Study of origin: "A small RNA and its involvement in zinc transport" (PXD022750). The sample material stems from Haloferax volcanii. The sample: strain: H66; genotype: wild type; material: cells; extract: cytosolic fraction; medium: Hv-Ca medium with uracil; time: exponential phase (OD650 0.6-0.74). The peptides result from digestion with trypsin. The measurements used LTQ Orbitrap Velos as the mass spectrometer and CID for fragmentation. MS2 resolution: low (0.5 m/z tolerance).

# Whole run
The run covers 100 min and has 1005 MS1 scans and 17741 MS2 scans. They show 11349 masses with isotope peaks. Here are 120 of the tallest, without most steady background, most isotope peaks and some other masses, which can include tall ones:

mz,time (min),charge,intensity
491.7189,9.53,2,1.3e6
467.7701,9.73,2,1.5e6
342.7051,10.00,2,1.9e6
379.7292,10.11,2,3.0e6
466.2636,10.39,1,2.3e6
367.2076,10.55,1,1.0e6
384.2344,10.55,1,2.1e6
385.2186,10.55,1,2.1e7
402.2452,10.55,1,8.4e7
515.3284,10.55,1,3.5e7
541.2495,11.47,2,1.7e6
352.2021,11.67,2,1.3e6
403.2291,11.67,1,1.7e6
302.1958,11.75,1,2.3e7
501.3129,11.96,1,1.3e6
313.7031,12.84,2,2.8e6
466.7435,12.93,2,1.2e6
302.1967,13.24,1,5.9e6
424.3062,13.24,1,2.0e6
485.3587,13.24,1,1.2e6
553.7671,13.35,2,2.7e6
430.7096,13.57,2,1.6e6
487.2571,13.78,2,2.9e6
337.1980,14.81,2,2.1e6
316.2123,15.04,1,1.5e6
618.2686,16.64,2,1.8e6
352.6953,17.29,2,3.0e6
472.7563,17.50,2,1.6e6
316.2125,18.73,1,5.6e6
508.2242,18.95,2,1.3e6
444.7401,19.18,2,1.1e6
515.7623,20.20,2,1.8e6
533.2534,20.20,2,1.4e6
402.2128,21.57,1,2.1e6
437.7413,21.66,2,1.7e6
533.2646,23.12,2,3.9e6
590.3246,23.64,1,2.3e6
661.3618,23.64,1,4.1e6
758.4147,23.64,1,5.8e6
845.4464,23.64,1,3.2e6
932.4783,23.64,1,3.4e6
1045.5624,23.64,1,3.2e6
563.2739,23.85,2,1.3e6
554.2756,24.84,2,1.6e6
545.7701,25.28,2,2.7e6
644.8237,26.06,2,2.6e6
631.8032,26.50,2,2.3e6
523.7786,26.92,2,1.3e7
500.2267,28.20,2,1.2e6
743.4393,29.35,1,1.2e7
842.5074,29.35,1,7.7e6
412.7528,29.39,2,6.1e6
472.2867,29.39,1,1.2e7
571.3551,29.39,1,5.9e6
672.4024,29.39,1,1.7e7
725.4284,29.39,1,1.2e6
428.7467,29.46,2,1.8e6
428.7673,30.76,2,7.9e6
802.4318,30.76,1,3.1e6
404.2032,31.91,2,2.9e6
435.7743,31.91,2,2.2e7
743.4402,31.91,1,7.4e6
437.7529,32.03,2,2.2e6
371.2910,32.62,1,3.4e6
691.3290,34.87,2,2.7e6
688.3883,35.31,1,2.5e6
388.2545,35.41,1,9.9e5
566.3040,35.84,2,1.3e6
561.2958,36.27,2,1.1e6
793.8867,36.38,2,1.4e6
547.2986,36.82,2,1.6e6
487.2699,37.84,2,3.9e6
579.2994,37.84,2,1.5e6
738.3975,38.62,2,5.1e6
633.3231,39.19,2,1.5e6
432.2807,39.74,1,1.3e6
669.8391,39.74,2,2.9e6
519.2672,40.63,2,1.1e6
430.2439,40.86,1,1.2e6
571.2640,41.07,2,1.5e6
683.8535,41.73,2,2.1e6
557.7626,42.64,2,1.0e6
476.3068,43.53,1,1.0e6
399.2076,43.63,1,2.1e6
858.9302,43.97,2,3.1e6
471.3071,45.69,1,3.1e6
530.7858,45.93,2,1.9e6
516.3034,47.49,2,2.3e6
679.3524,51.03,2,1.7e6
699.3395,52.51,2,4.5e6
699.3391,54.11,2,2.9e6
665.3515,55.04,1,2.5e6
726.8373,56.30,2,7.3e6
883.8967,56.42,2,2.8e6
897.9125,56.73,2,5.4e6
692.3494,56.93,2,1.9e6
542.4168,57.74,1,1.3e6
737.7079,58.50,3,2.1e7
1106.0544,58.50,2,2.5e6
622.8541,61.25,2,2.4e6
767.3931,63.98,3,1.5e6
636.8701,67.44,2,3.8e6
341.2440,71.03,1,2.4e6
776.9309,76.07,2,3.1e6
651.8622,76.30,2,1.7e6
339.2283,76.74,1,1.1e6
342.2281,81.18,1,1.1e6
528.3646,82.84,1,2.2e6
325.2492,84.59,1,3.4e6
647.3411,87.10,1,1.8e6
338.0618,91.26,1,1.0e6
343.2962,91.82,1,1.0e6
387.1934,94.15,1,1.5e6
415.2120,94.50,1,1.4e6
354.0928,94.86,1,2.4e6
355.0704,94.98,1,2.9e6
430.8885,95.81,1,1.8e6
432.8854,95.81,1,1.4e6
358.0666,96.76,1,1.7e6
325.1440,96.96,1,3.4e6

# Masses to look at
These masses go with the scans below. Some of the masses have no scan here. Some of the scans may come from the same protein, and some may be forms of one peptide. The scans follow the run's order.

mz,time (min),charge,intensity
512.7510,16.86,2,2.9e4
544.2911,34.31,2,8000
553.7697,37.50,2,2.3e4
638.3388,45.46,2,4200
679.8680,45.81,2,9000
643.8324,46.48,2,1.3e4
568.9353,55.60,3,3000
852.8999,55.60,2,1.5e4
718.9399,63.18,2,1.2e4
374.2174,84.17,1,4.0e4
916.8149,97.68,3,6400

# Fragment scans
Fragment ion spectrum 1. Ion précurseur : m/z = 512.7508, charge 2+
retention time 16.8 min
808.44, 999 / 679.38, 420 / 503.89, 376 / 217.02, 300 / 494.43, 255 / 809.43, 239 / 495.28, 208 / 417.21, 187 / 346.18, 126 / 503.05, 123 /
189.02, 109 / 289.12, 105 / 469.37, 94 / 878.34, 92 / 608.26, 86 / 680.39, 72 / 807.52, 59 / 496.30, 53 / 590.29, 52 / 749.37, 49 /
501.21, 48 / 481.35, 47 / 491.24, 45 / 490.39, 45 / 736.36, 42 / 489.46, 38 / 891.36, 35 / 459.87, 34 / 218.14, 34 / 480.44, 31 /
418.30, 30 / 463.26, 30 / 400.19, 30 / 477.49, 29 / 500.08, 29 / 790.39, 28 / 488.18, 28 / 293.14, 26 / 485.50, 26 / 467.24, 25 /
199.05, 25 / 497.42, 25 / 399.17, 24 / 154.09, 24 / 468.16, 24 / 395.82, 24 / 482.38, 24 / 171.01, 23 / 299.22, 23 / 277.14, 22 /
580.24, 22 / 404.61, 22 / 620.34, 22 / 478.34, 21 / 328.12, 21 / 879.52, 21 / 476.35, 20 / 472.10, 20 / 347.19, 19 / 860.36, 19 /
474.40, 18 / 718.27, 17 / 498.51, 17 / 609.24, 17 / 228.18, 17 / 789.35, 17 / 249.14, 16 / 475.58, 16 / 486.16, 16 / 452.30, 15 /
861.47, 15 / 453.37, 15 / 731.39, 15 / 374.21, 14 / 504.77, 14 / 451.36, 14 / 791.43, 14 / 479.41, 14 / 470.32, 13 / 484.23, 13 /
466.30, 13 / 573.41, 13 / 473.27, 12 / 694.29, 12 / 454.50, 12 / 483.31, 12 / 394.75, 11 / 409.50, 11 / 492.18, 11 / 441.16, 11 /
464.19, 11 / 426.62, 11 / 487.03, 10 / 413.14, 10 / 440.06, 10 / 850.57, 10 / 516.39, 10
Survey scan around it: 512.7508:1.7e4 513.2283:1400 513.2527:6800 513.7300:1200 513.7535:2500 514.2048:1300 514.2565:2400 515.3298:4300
Hits:
  SEEYVQAAK: confident, 99%
Protein: ABC transporter permease (JK351_03130, A0A8T5CIK8)
Labelled peaks: 189.02 (a2), 199.05 (b2-H2O), 217.02 (b2), 218.14 (y2), 289.12 (y3), 328.12 (b3-H2O), 346.18 (b3), 400.19 (y4-NH3), 417.21 (y4), 418.30 (y4 isotope), 469.37 (y8++), 491.24 (b4-H2O), 492.18 (b4-H2O isotope), 503.89 (p-H2O++), 580.24 (a5), 590.29 (b5-H2O), 608.26 (b5), 609.24 (b5 isotope), 679.38 (y6), 680.39 (y6 isotope), 736.36 (b6), 808.44 (y7), 809.43 (y7 isotope), 878.34 (b8), 879.52 (b8 isotope)

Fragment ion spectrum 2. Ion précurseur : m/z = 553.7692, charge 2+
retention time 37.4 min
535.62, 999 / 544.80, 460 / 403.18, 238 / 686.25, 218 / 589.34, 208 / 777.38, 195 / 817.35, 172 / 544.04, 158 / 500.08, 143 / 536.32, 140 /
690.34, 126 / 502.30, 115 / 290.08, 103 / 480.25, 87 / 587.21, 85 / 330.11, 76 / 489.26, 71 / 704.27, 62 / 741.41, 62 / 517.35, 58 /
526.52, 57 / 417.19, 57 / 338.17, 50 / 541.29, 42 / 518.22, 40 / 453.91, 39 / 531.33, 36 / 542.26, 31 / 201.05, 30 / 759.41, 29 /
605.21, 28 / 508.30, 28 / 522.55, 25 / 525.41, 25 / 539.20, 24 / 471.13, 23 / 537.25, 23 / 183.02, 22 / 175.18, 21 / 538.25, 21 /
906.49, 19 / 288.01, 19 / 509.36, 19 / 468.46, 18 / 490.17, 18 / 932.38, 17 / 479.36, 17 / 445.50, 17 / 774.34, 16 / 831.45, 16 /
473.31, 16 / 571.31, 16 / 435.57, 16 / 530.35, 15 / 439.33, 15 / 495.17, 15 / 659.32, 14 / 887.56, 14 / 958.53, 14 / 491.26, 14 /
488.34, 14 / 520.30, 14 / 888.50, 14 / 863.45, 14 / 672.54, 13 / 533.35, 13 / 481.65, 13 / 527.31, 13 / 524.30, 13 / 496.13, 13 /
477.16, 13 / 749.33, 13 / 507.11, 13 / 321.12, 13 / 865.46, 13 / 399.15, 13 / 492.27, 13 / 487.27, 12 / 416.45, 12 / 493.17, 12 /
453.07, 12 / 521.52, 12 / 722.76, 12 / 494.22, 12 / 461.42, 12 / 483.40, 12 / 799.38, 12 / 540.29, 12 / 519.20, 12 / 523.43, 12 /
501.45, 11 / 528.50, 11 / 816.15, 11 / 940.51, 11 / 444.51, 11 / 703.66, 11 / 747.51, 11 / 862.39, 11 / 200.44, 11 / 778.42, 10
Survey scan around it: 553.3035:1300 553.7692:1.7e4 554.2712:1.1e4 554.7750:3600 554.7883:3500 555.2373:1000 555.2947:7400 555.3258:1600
Hits:
  [+42.0106]-SAESTSVLDR: confident, 99%
Protein: ABC transporter permease (JK351_03130, A0A8T5CIK8)
Labelled peaks: 175.18 (y1), 183.02 (b2-H2O), 201.05 (b2), 290.08 (y2), 330.11 (b3), 403.18 (y3), 417.19 (b4), 453.91 (y8++), 480.25 (y9-H2O++), 489.26 (y9++), 500.08 (b5-H2O), 502.30 (y4), 518.22 (b5), 519.20 (b5 isotope), 544.80 (p-H2O++), 587.21 (b6-H2O), 589.34 (y5), 605.21 (b6), 686.25 (b7-H2O), 690.34 (y6), 704.27 (b7), 759.41 (y7-H2O), 777.38 (y7), 778.42 (y7 isotope), 817.35 (b8)

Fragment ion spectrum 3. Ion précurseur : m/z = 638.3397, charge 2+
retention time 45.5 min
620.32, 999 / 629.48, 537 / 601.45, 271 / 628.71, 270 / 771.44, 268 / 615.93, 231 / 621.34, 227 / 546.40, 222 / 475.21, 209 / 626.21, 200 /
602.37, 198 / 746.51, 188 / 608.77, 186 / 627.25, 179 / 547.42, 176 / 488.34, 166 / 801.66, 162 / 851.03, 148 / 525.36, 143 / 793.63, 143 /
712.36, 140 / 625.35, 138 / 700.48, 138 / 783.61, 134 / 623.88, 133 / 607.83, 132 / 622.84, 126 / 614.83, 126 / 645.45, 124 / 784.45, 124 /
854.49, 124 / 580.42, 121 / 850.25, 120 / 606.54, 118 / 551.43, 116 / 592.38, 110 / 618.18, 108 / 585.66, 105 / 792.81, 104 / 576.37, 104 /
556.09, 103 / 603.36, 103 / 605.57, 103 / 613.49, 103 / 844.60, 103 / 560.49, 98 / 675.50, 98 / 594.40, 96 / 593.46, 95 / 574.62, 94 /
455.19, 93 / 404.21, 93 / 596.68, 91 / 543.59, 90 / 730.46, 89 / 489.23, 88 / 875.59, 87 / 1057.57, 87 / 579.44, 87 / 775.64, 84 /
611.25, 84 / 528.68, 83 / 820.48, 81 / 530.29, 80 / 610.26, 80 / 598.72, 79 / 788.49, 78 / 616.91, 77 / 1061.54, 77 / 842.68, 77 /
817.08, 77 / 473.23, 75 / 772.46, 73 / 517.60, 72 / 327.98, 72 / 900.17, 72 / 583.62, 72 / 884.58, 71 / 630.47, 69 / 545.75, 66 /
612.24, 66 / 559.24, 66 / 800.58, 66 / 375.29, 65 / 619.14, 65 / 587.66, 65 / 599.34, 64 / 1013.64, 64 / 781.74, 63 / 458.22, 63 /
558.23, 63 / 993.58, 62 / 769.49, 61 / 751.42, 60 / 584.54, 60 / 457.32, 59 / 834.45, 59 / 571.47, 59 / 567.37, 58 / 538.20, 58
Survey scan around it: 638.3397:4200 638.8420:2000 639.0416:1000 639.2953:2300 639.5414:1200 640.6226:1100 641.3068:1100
Hits:
  GVLMETVAAQTR: confident, 99%
Protein: Archaeosortase A (artA, D4GUZ4)
Labelled peaks: 404.21 (y3), 457.32 (y4-H2O), 458.22 (y4-NH3), 475.21 (y4), 530.29 (b5), 546.40 (y5), 560.49 (y10++), 629.48 (p-H2O++), 645.45 (y6), 712.36 (b7-H2O), 730.46 (b7), 746.51 (y7), 854.49 (b9-H2O), 875.59 (y8)

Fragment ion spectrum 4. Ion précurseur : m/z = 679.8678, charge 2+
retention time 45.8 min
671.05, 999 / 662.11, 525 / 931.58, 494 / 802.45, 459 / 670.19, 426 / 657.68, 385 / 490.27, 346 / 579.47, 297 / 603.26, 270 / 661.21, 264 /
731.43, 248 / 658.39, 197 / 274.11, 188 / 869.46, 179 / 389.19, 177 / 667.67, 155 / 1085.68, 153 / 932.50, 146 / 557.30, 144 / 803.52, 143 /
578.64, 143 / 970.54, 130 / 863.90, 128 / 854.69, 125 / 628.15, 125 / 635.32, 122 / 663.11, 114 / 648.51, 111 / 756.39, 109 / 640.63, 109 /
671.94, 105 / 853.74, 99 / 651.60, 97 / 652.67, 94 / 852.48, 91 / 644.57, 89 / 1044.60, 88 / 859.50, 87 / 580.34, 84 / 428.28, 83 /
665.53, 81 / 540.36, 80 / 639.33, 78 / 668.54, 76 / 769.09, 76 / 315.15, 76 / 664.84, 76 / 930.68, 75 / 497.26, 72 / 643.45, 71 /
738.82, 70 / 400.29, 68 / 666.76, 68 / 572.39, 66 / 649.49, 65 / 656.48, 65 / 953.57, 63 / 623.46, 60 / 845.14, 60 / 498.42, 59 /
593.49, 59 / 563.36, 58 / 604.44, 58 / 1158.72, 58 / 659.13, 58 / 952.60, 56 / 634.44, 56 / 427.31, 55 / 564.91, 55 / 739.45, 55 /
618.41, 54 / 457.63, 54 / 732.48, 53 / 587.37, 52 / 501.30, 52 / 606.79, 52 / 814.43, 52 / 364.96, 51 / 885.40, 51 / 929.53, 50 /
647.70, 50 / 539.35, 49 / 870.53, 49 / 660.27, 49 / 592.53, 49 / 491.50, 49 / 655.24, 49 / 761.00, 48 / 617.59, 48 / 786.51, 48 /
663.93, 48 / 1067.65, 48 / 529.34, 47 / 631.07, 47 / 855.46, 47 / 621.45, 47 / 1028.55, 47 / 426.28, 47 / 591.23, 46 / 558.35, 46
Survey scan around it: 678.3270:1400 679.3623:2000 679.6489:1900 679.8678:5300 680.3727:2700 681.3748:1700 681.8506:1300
Hits: not identified

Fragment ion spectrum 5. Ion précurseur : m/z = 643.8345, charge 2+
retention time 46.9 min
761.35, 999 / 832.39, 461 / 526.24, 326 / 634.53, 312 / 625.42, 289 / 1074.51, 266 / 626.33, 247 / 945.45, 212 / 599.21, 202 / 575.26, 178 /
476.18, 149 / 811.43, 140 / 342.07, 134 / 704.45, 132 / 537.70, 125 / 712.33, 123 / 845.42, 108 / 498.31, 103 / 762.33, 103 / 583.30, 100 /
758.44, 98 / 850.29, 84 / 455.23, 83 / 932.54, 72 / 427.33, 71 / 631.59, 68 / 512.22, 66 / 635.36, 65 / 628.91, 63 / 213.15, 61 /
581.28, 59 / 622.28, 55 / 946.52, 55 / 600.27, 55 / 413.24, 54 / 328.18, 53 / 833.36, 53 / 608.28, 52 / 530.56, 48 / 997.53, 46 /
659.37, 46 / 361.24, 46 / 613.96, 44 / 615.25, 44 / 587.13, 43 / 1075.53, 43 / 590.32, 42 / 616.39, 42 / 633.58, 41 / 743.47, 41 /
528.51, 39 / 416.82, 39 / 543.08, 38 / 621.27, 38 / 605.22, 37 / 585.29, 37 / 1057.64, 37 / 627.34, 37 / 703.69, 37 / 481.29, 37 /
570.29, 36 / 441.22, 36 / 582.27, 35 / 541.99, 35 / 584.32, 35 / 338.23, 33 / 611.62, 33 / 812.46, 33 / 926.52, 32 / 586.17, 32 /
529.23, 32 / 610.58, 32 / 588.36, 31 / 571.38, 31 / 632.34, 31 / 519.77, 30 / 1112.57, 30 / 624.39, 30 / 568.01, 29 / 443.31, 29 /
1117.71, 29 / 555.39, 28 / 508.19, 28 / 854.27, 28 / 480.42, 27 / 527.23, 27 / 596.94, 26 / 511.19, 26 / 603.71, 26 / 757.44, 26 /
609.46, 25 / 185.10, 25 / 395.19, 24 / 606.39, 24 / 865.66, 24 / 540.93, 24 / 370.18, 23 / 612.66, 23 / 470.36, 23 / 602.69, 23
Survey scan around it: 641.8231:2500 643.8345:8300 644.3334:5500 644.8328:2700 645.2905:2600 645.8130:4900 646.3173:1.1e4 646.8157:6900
Hits:
  LVELAGEVDADR: confident, 99%
Protein: Universal stress protein (FQA18_14545, A0A558G857)
Labelled peaks: 185.10 (a2), 213.15 (b2), 342.07 (b3), 361.24 (y3), 427.33 (a4), 455.23 (b4), 476.18 (y4), 498.31 (a5), 508.19 (b5-H2O), 526.24 (b5), 527.23 (b5 isotope), 537.70 (y10++), 575.26 (y5), 583.30 (b6), 584.32 (b6 isotope), 634.53 (p-H2O++), 704.45 (y6), 712.33 (b7), 761.35 (y7), 762.33 (y7 isotope), 811.43 (b8), 812.46 (b8 isotope), 832.39 (y8), 833.36 (y8 isotope), 926.52 (b9), 945.45 (y9), 946.52 (y9 isotope), 997.53 (b10), 1074.51 (y10), 1075.53 (y10 isotope), 1112.57 (b11)

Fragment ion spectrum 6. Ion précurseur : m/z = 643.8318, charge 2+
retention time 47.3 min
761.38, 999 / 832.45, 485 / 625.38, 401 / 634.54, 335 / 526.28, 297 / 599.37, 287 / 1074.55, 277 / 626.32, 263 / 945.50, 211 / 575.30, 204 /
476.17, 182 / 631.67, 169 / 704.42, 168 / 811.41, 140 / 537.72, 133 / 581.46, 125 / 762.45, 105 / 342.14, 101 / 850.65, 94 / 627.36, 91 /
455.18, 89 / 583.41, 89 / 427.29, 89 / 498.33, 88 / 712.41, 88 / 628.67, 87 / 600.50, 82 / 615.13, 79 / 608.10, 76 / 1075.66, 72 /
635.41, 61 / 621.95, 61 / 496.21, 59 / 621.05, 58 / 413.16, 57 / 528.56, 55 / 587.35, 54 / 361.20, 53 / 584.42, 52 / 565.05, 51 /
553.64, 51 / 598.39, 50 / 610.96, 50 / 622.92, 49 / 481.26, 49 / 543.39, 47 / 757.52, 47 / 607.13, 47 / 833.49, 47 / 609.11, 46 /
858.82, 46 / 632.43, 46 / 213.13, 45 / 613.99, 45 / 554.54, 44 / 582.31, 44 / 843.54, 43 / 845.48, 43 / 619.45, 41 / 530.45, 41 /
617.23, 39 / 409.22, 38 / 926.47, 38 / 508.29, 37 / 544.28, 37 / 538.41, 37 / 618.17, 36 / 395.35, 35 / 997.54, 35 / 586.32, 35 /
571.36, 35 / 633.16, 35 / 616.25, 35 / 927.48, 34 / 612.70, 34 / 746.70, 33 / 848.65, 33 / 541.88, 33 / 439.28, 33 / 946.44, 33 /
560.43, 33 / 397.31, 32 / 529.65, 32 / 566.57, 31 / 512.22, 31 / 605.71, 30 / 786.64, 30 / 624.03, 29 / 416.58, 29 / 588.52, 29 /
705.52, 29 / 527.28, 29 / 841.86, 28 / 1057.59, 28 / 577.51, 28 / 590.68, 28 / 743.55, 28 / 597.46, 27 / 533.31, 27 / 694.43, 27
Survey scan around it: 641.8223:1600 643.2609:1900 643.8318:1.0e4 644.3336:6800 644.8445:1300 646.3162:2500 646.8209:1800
Same precursor as scan 5 and at about the same time. The peaks in common include scan 5's y4, y5, y6, y7, y8, y9, y10 and y10++.
Hits:
  LVELAGEVDADR: confident, 99%
Protein: Universal stress protein (FQA18_14545, A0A558G857)
Labelled peaks: 213.13 (b2), 342.14 (b3), 361.20 (y3), 427.29 (a4), 455.18 (b4), 476.17 (y4), 498.33 (a5), 508.29 (b5-H2O), 526.28 (b5), 527.28 (b5 isotope), 537.72 (y10++), 575.30 (y5), 583.41 (b6), 634.54 (p-H2O++), 694.43 (b7-H2O), 704.42 (y6), 705.52 (y6 isotope), 712.41 (b7), 761.38 (y7), 762.45 (y7 isotope), 811.41 (b8), 832.45 (y8), 833.49 (y8 isotope), 926.47 (b9), 945.50 (y9), 946.44 (y9 isotope), 997.54 (b10), 1074.55 (y10), 1075.66 (y10 isotope)

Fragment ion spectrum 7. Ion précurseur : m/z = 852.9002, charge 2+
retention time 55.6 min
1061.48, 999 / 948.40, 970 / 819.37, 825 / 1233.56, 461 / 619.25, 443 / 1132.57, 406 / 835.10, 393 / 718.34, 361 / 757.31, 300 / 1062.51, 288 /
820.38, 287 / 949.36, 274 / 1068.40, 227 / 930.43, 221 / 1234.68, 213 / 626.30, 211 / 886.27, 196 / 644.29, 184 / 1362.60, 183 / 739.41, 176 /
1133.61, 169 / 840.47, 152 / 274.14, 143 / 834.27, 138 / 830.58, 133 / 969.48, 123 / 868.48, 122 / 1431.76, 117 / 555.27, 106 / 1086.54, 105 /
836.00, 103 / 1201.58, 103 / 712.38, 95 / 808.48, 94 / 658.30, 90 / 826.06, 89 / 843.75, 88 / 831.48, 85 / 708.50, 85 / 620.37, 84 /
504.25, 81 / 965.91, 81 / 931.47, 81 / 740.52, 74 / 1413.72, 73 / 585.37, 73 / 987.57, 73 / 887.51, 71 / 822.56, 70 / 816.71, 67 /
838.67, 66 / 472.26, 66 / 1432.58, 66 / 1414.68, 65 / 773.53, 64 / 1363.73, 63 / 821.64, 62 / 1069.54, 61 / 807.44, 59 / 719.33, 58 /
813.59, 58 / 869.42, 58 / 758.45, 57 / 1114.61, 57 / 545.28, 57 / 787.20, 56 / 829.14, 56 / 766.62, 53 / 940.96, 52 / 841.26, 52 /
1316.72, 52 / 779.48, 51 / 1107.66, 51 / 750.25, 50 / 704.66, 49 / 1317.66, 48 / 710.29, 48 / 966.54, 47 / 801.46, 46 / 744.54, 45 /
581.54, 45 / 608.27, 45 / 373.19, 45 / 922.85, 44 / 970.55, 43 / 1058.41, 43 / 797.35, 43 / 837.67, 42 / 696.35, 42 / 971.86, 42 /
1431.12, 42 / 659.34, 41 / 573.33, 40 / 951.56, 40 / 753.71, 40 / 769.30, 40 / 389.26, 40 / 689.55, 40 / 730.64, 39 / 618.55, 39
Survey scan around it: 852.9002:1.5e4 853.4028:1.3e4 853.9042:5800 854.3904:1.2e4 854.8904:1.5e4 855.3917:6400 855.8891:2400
Hits:
  VGDAETALETVDDDVR: confident, 99%
Protein: TATA-box-binding protein (tbp3, D4GQ28)
Labelled peaks: 274.14 (y2), 389.26 (y3), 472.26 (b5), 504.25 (y4), 545.28 (a6), 555.27 (b6-H2O), 573.33 (b6), 619.25 (y5), 620.37 (y5 isotope), 626.30 (b7-H2O), 644.29 (b7), 708.50 (y13-H2O++), 718.34 (y6), 719.33 (y6 isotope), 739.41 (b8-H2O), 740.52 (b8-H2O isotope), 757.31 (b8), 758.45 (b8 isotope), 819.37 (y7), 820.38 (y7 isotope), 843.75 (p-H2O++), 886.27 (b9), 930.43 (y8-H2O), 931.47 (y8-H2O isotope), 948.40 (y8), 949.36 (y8 isotope), 969.48 (b10-H2O), 970.55 (b10-H2O isotope), 987.57 (b10), 1061.48 (y9), 1062.51 (y9 isotope), 1068.40 (b11-H2O), 1069.54 (b11-H2O isotope), 1086.54 (b11), 1114.61 (y10-H2O), 1132.57 (y10), 1133.61 (y10 isotope), 1201.58 (b12), 1233.56 (y11), 1234.68 (y11 isotope), 1362.60 (y12), 1363.73 (y12 isotope)

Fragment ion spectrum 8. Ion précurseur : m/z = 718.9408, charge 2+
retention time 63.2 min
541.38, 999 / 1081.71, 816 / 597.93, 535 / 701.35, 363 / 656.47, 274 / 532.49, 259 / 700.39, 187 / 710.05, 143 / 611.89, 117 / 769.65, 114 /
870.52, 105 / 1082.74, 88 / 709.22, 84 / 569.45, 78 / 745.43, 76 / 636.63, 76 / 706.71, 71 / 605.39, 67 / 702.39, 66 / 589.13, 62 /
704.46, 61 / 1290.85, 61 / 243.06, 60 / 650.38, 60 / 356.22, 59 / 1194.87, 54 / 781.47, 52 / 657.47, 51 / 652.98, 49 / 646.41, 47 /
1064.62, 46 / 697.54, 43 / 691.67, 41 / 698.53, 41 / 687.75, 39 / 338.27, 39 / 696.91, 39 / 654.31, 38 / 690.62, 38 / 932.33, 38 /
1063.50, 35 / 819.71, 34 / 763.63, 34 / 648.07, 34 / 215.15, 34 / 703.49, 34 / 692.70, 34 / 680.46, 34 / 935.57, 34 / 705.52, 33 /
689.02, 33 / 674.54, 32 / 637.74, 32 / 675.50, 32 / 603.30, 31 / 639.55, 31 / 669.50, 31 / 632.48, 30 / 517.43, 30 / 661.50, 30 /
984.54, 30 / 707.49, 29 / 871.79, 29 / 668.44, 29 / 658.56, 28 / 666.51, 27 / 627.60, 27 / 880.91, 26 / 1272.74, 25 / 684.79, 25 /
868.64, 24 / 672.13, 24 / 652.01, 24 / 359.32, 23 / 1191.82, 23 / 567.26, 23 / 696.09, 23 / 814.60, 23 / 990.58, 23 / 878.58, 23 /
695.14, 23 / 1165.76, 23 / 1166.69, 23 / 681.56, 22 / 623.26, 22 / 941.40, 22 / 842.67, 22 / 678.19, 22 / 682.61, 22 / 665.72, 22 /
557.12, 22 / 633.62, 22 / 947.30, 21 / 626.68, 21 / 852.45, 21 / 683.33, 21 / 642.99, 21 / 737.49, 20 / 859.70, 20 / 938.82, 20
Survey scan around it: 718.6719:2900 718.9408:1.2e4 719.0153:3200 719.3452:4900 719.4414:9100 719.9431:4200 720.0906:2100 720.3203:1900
Hits:
  EILPNTLSPILVK: confident, 99%
Protein: ABC transporter permease (JK351_03130, A0A8T5CIK8)
Labelled peaks: 215.15 (a2), 338.27 (b3-H2O), 356.22 (b3), 359.32 (y3), 532.49 (y10-H2O++), 541.38 (y10++), 567.26 (b5), 569.45 (y5), 597.93 (y11++), 650.38 (b6-H2O), 656.47 (y6), 657.47 (y6 isotope), 668.44 (b6), 710.05 (p-H2O++), 769.65 (y7), 781.47 (b7), 868.64 (b8), 870.52 (y8), 1081.71 (y10), 1082.74 (y10 isotope), 1191.82 (b11), 1194.87 (y11), 1272.74 (b12-H2O)

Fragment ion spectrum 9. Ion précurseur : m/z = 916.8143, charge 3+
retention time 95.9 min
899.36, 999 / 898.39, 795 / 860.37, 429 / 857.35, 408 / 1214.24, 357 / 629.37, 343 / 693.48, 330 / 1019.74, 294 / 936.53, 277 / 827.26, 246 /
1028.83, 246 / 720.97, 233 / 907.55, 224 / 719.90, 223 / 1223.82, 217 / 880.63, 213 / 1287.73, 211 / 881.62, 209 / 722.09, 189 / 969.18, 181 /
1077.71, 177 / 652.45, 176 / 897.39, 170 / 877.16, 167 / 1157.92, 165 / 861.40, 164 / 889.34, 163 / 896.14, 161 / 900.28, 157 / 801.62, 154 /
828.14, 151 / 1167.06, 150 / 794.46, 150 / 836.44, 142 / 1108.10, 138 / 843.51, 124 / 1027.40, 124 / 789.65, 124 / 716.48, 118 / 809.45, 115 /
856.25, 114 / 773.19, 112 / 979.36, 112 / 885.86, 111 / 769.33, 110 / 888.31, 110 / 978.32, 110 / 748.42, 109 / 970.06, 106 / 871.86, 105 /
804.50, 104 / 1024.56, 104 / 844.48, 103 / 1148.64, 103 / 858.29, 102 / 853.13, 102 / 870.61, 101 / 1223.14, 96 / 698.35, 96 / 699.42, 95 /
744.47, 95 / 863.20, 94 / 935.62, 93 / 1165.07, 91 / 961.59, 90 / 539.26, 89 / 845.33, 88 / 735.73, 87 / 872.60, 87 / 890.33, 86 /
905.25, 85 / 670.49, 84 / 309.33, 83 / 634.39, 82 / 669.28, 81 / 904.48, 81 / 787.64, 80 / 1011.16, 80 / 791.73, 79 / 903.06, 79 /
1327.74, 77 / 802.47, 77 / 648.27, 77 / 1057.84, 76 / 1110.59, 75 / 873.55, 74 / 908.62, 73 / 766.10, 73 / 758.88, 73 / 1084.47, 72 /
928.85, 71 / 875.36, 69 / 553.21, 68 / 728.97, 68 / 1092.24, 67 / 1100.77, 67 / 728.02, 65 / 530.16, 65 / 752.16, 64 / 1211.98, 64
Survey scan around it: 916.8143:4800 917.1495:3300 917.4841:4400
Hits:
  ERVDEVVTVSDEEIAVALTYLLER: confident, 99%
Protein: threonine ammonia-lyase (JK351_07230, A0A8T5CX07)
Labelled peaks: 629.37 (b5), 693.48 (y5), 744.47 (b13++), 794.46 (y6), 836.44 (b15++), 877.16 (b16-H2O++), 907.55 (y7), 908.62 (y7 isotope), 961.59 (y17++ or y8-NH3), 969.18 (b18-H2O++), 978.32 (b18++), 1011.16 (y18++), 1019.74 (b19-H2O++), 1028.83 (b19++), 1077.71 (y9), 1148.64 (y10), 1214.24 (b22-H2O++), 1223.14 (b22++ or y22-H2O++), 1287.73 (b23++)

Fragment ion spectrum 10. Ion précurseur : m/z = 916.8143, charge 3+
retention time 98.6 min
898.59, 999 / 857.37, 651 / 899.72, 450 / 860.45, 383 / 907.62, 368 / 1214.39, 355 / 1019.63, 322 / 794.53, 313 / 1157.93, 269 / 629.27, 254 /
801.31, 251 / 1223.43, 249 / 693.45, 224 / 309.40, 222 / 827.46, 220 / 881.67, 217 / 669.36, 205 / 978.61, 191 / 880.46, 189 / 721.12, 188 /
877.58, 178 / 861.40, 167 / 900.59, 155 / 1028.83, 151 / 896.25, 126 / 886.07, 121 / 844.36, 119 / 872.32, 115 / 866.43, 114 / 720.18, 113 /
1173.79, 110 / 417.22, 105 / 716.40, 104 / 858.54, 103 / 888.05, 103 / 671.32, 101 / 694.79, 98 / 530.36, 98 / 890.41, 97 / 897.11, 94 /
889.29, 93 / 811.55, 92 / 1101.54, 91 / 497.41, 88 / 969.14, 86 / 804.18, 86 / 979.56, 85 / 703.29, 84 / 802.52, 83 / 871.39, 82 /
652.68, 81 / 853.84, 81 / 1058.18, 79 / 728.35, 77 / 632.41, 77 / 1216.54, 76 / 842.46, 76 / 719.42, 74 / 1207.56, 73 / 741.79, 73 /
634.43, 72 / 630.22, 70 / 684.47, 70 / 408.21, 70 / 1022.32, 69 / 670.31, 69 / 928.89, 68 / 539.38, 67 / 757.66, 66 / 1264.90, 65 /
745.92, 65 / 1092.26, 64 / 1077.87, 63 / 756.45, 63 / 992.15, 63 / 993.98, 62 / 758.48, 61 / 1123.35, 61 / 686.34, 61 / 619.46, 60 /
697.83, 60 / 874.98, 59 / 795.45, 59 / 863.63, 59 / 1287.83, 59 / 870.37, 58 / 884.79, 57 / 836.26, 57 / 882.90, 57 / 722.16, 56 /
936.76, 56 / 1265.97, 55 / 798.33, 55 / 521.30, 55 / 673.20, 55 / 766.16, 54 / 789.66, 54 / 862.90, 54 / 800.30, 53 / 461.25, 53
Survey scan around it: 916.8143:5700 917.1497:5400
The same precursor as scan 9, but 3 min later. Shared peaks include scan 9's b5, b19++, b23++, y5, y6 and y7.
Hits:
  ERVDEVVTVSDEEIAVALTYLLER: confident, 99%
Protein: threonine ammonia-lyase (JK351_07230, A0A8T5CX07)
Labelled peaks: 417.22 (y3), 530.36 (y4), 539.38 (y9++), 629.27 (b5), 630.22 (b5 isotope), 693.45 (y5), 728.35 (b6), 794.53 (y6), 795.45 (y6 isotope), 827.46 (b7), 886.07 (b16++), 907.62 (y7), 969.14 (b18-H2O++), 978.61 (y8), 979.56 (y8 isotope), 1019.63 (b19-H2O++), 1028.83 (b19++), 1173.79 (y21-H2O++), 1214.39 (b22-H2O++), 1223.43 (b22++ or y22-H2O++), 1287.83 (b23++)

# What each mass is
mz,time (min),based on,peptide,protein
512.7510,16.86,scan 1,SEEYVQAAK,ABC transporter permease (A0A8T5CIK8)
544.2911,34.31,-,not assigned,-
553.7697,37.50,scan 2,[+42.0106]-SAESTSVLDR,ABC transporter permease (A0A8T5CIK8)
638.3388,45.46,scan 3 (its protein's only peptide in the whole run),GVLMETVAAQTR,artA (rests on one peptide)
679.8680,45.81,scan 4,not assigned,-
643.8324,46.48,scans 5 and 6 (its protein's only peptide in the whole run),LVELAGEVDADR,Universal stress protein (A0A558G857) (rests on one peptide)
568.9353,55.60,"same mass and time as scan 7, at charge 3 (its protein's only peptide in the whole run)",VGDAETALETVDDDVR,tbp3 (rests on one peptide)
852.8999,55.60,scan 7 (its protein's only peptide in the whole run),VGDAETALETVDDDVR,tbp3 (rests on one peptide)
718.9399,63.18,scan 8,EILPNTLSPILVK,ABC transporter permease (A0A8T5CIK8)
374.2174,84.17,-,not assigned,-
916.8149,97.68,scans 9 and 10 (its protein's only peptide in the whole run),ERVDEVVTVSDEEIAVALTYLLER,threonine ammonia-lyase (A0A8T5CX07) (rests on one peptide)

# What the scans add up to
- Scans 1, 2 and 8: 3 peptides of ABC transporter permease (JK351_03130, A0A8T5CIK8). These scans cover residues 2-11, 188-196 and 209-221 of its 299 residues.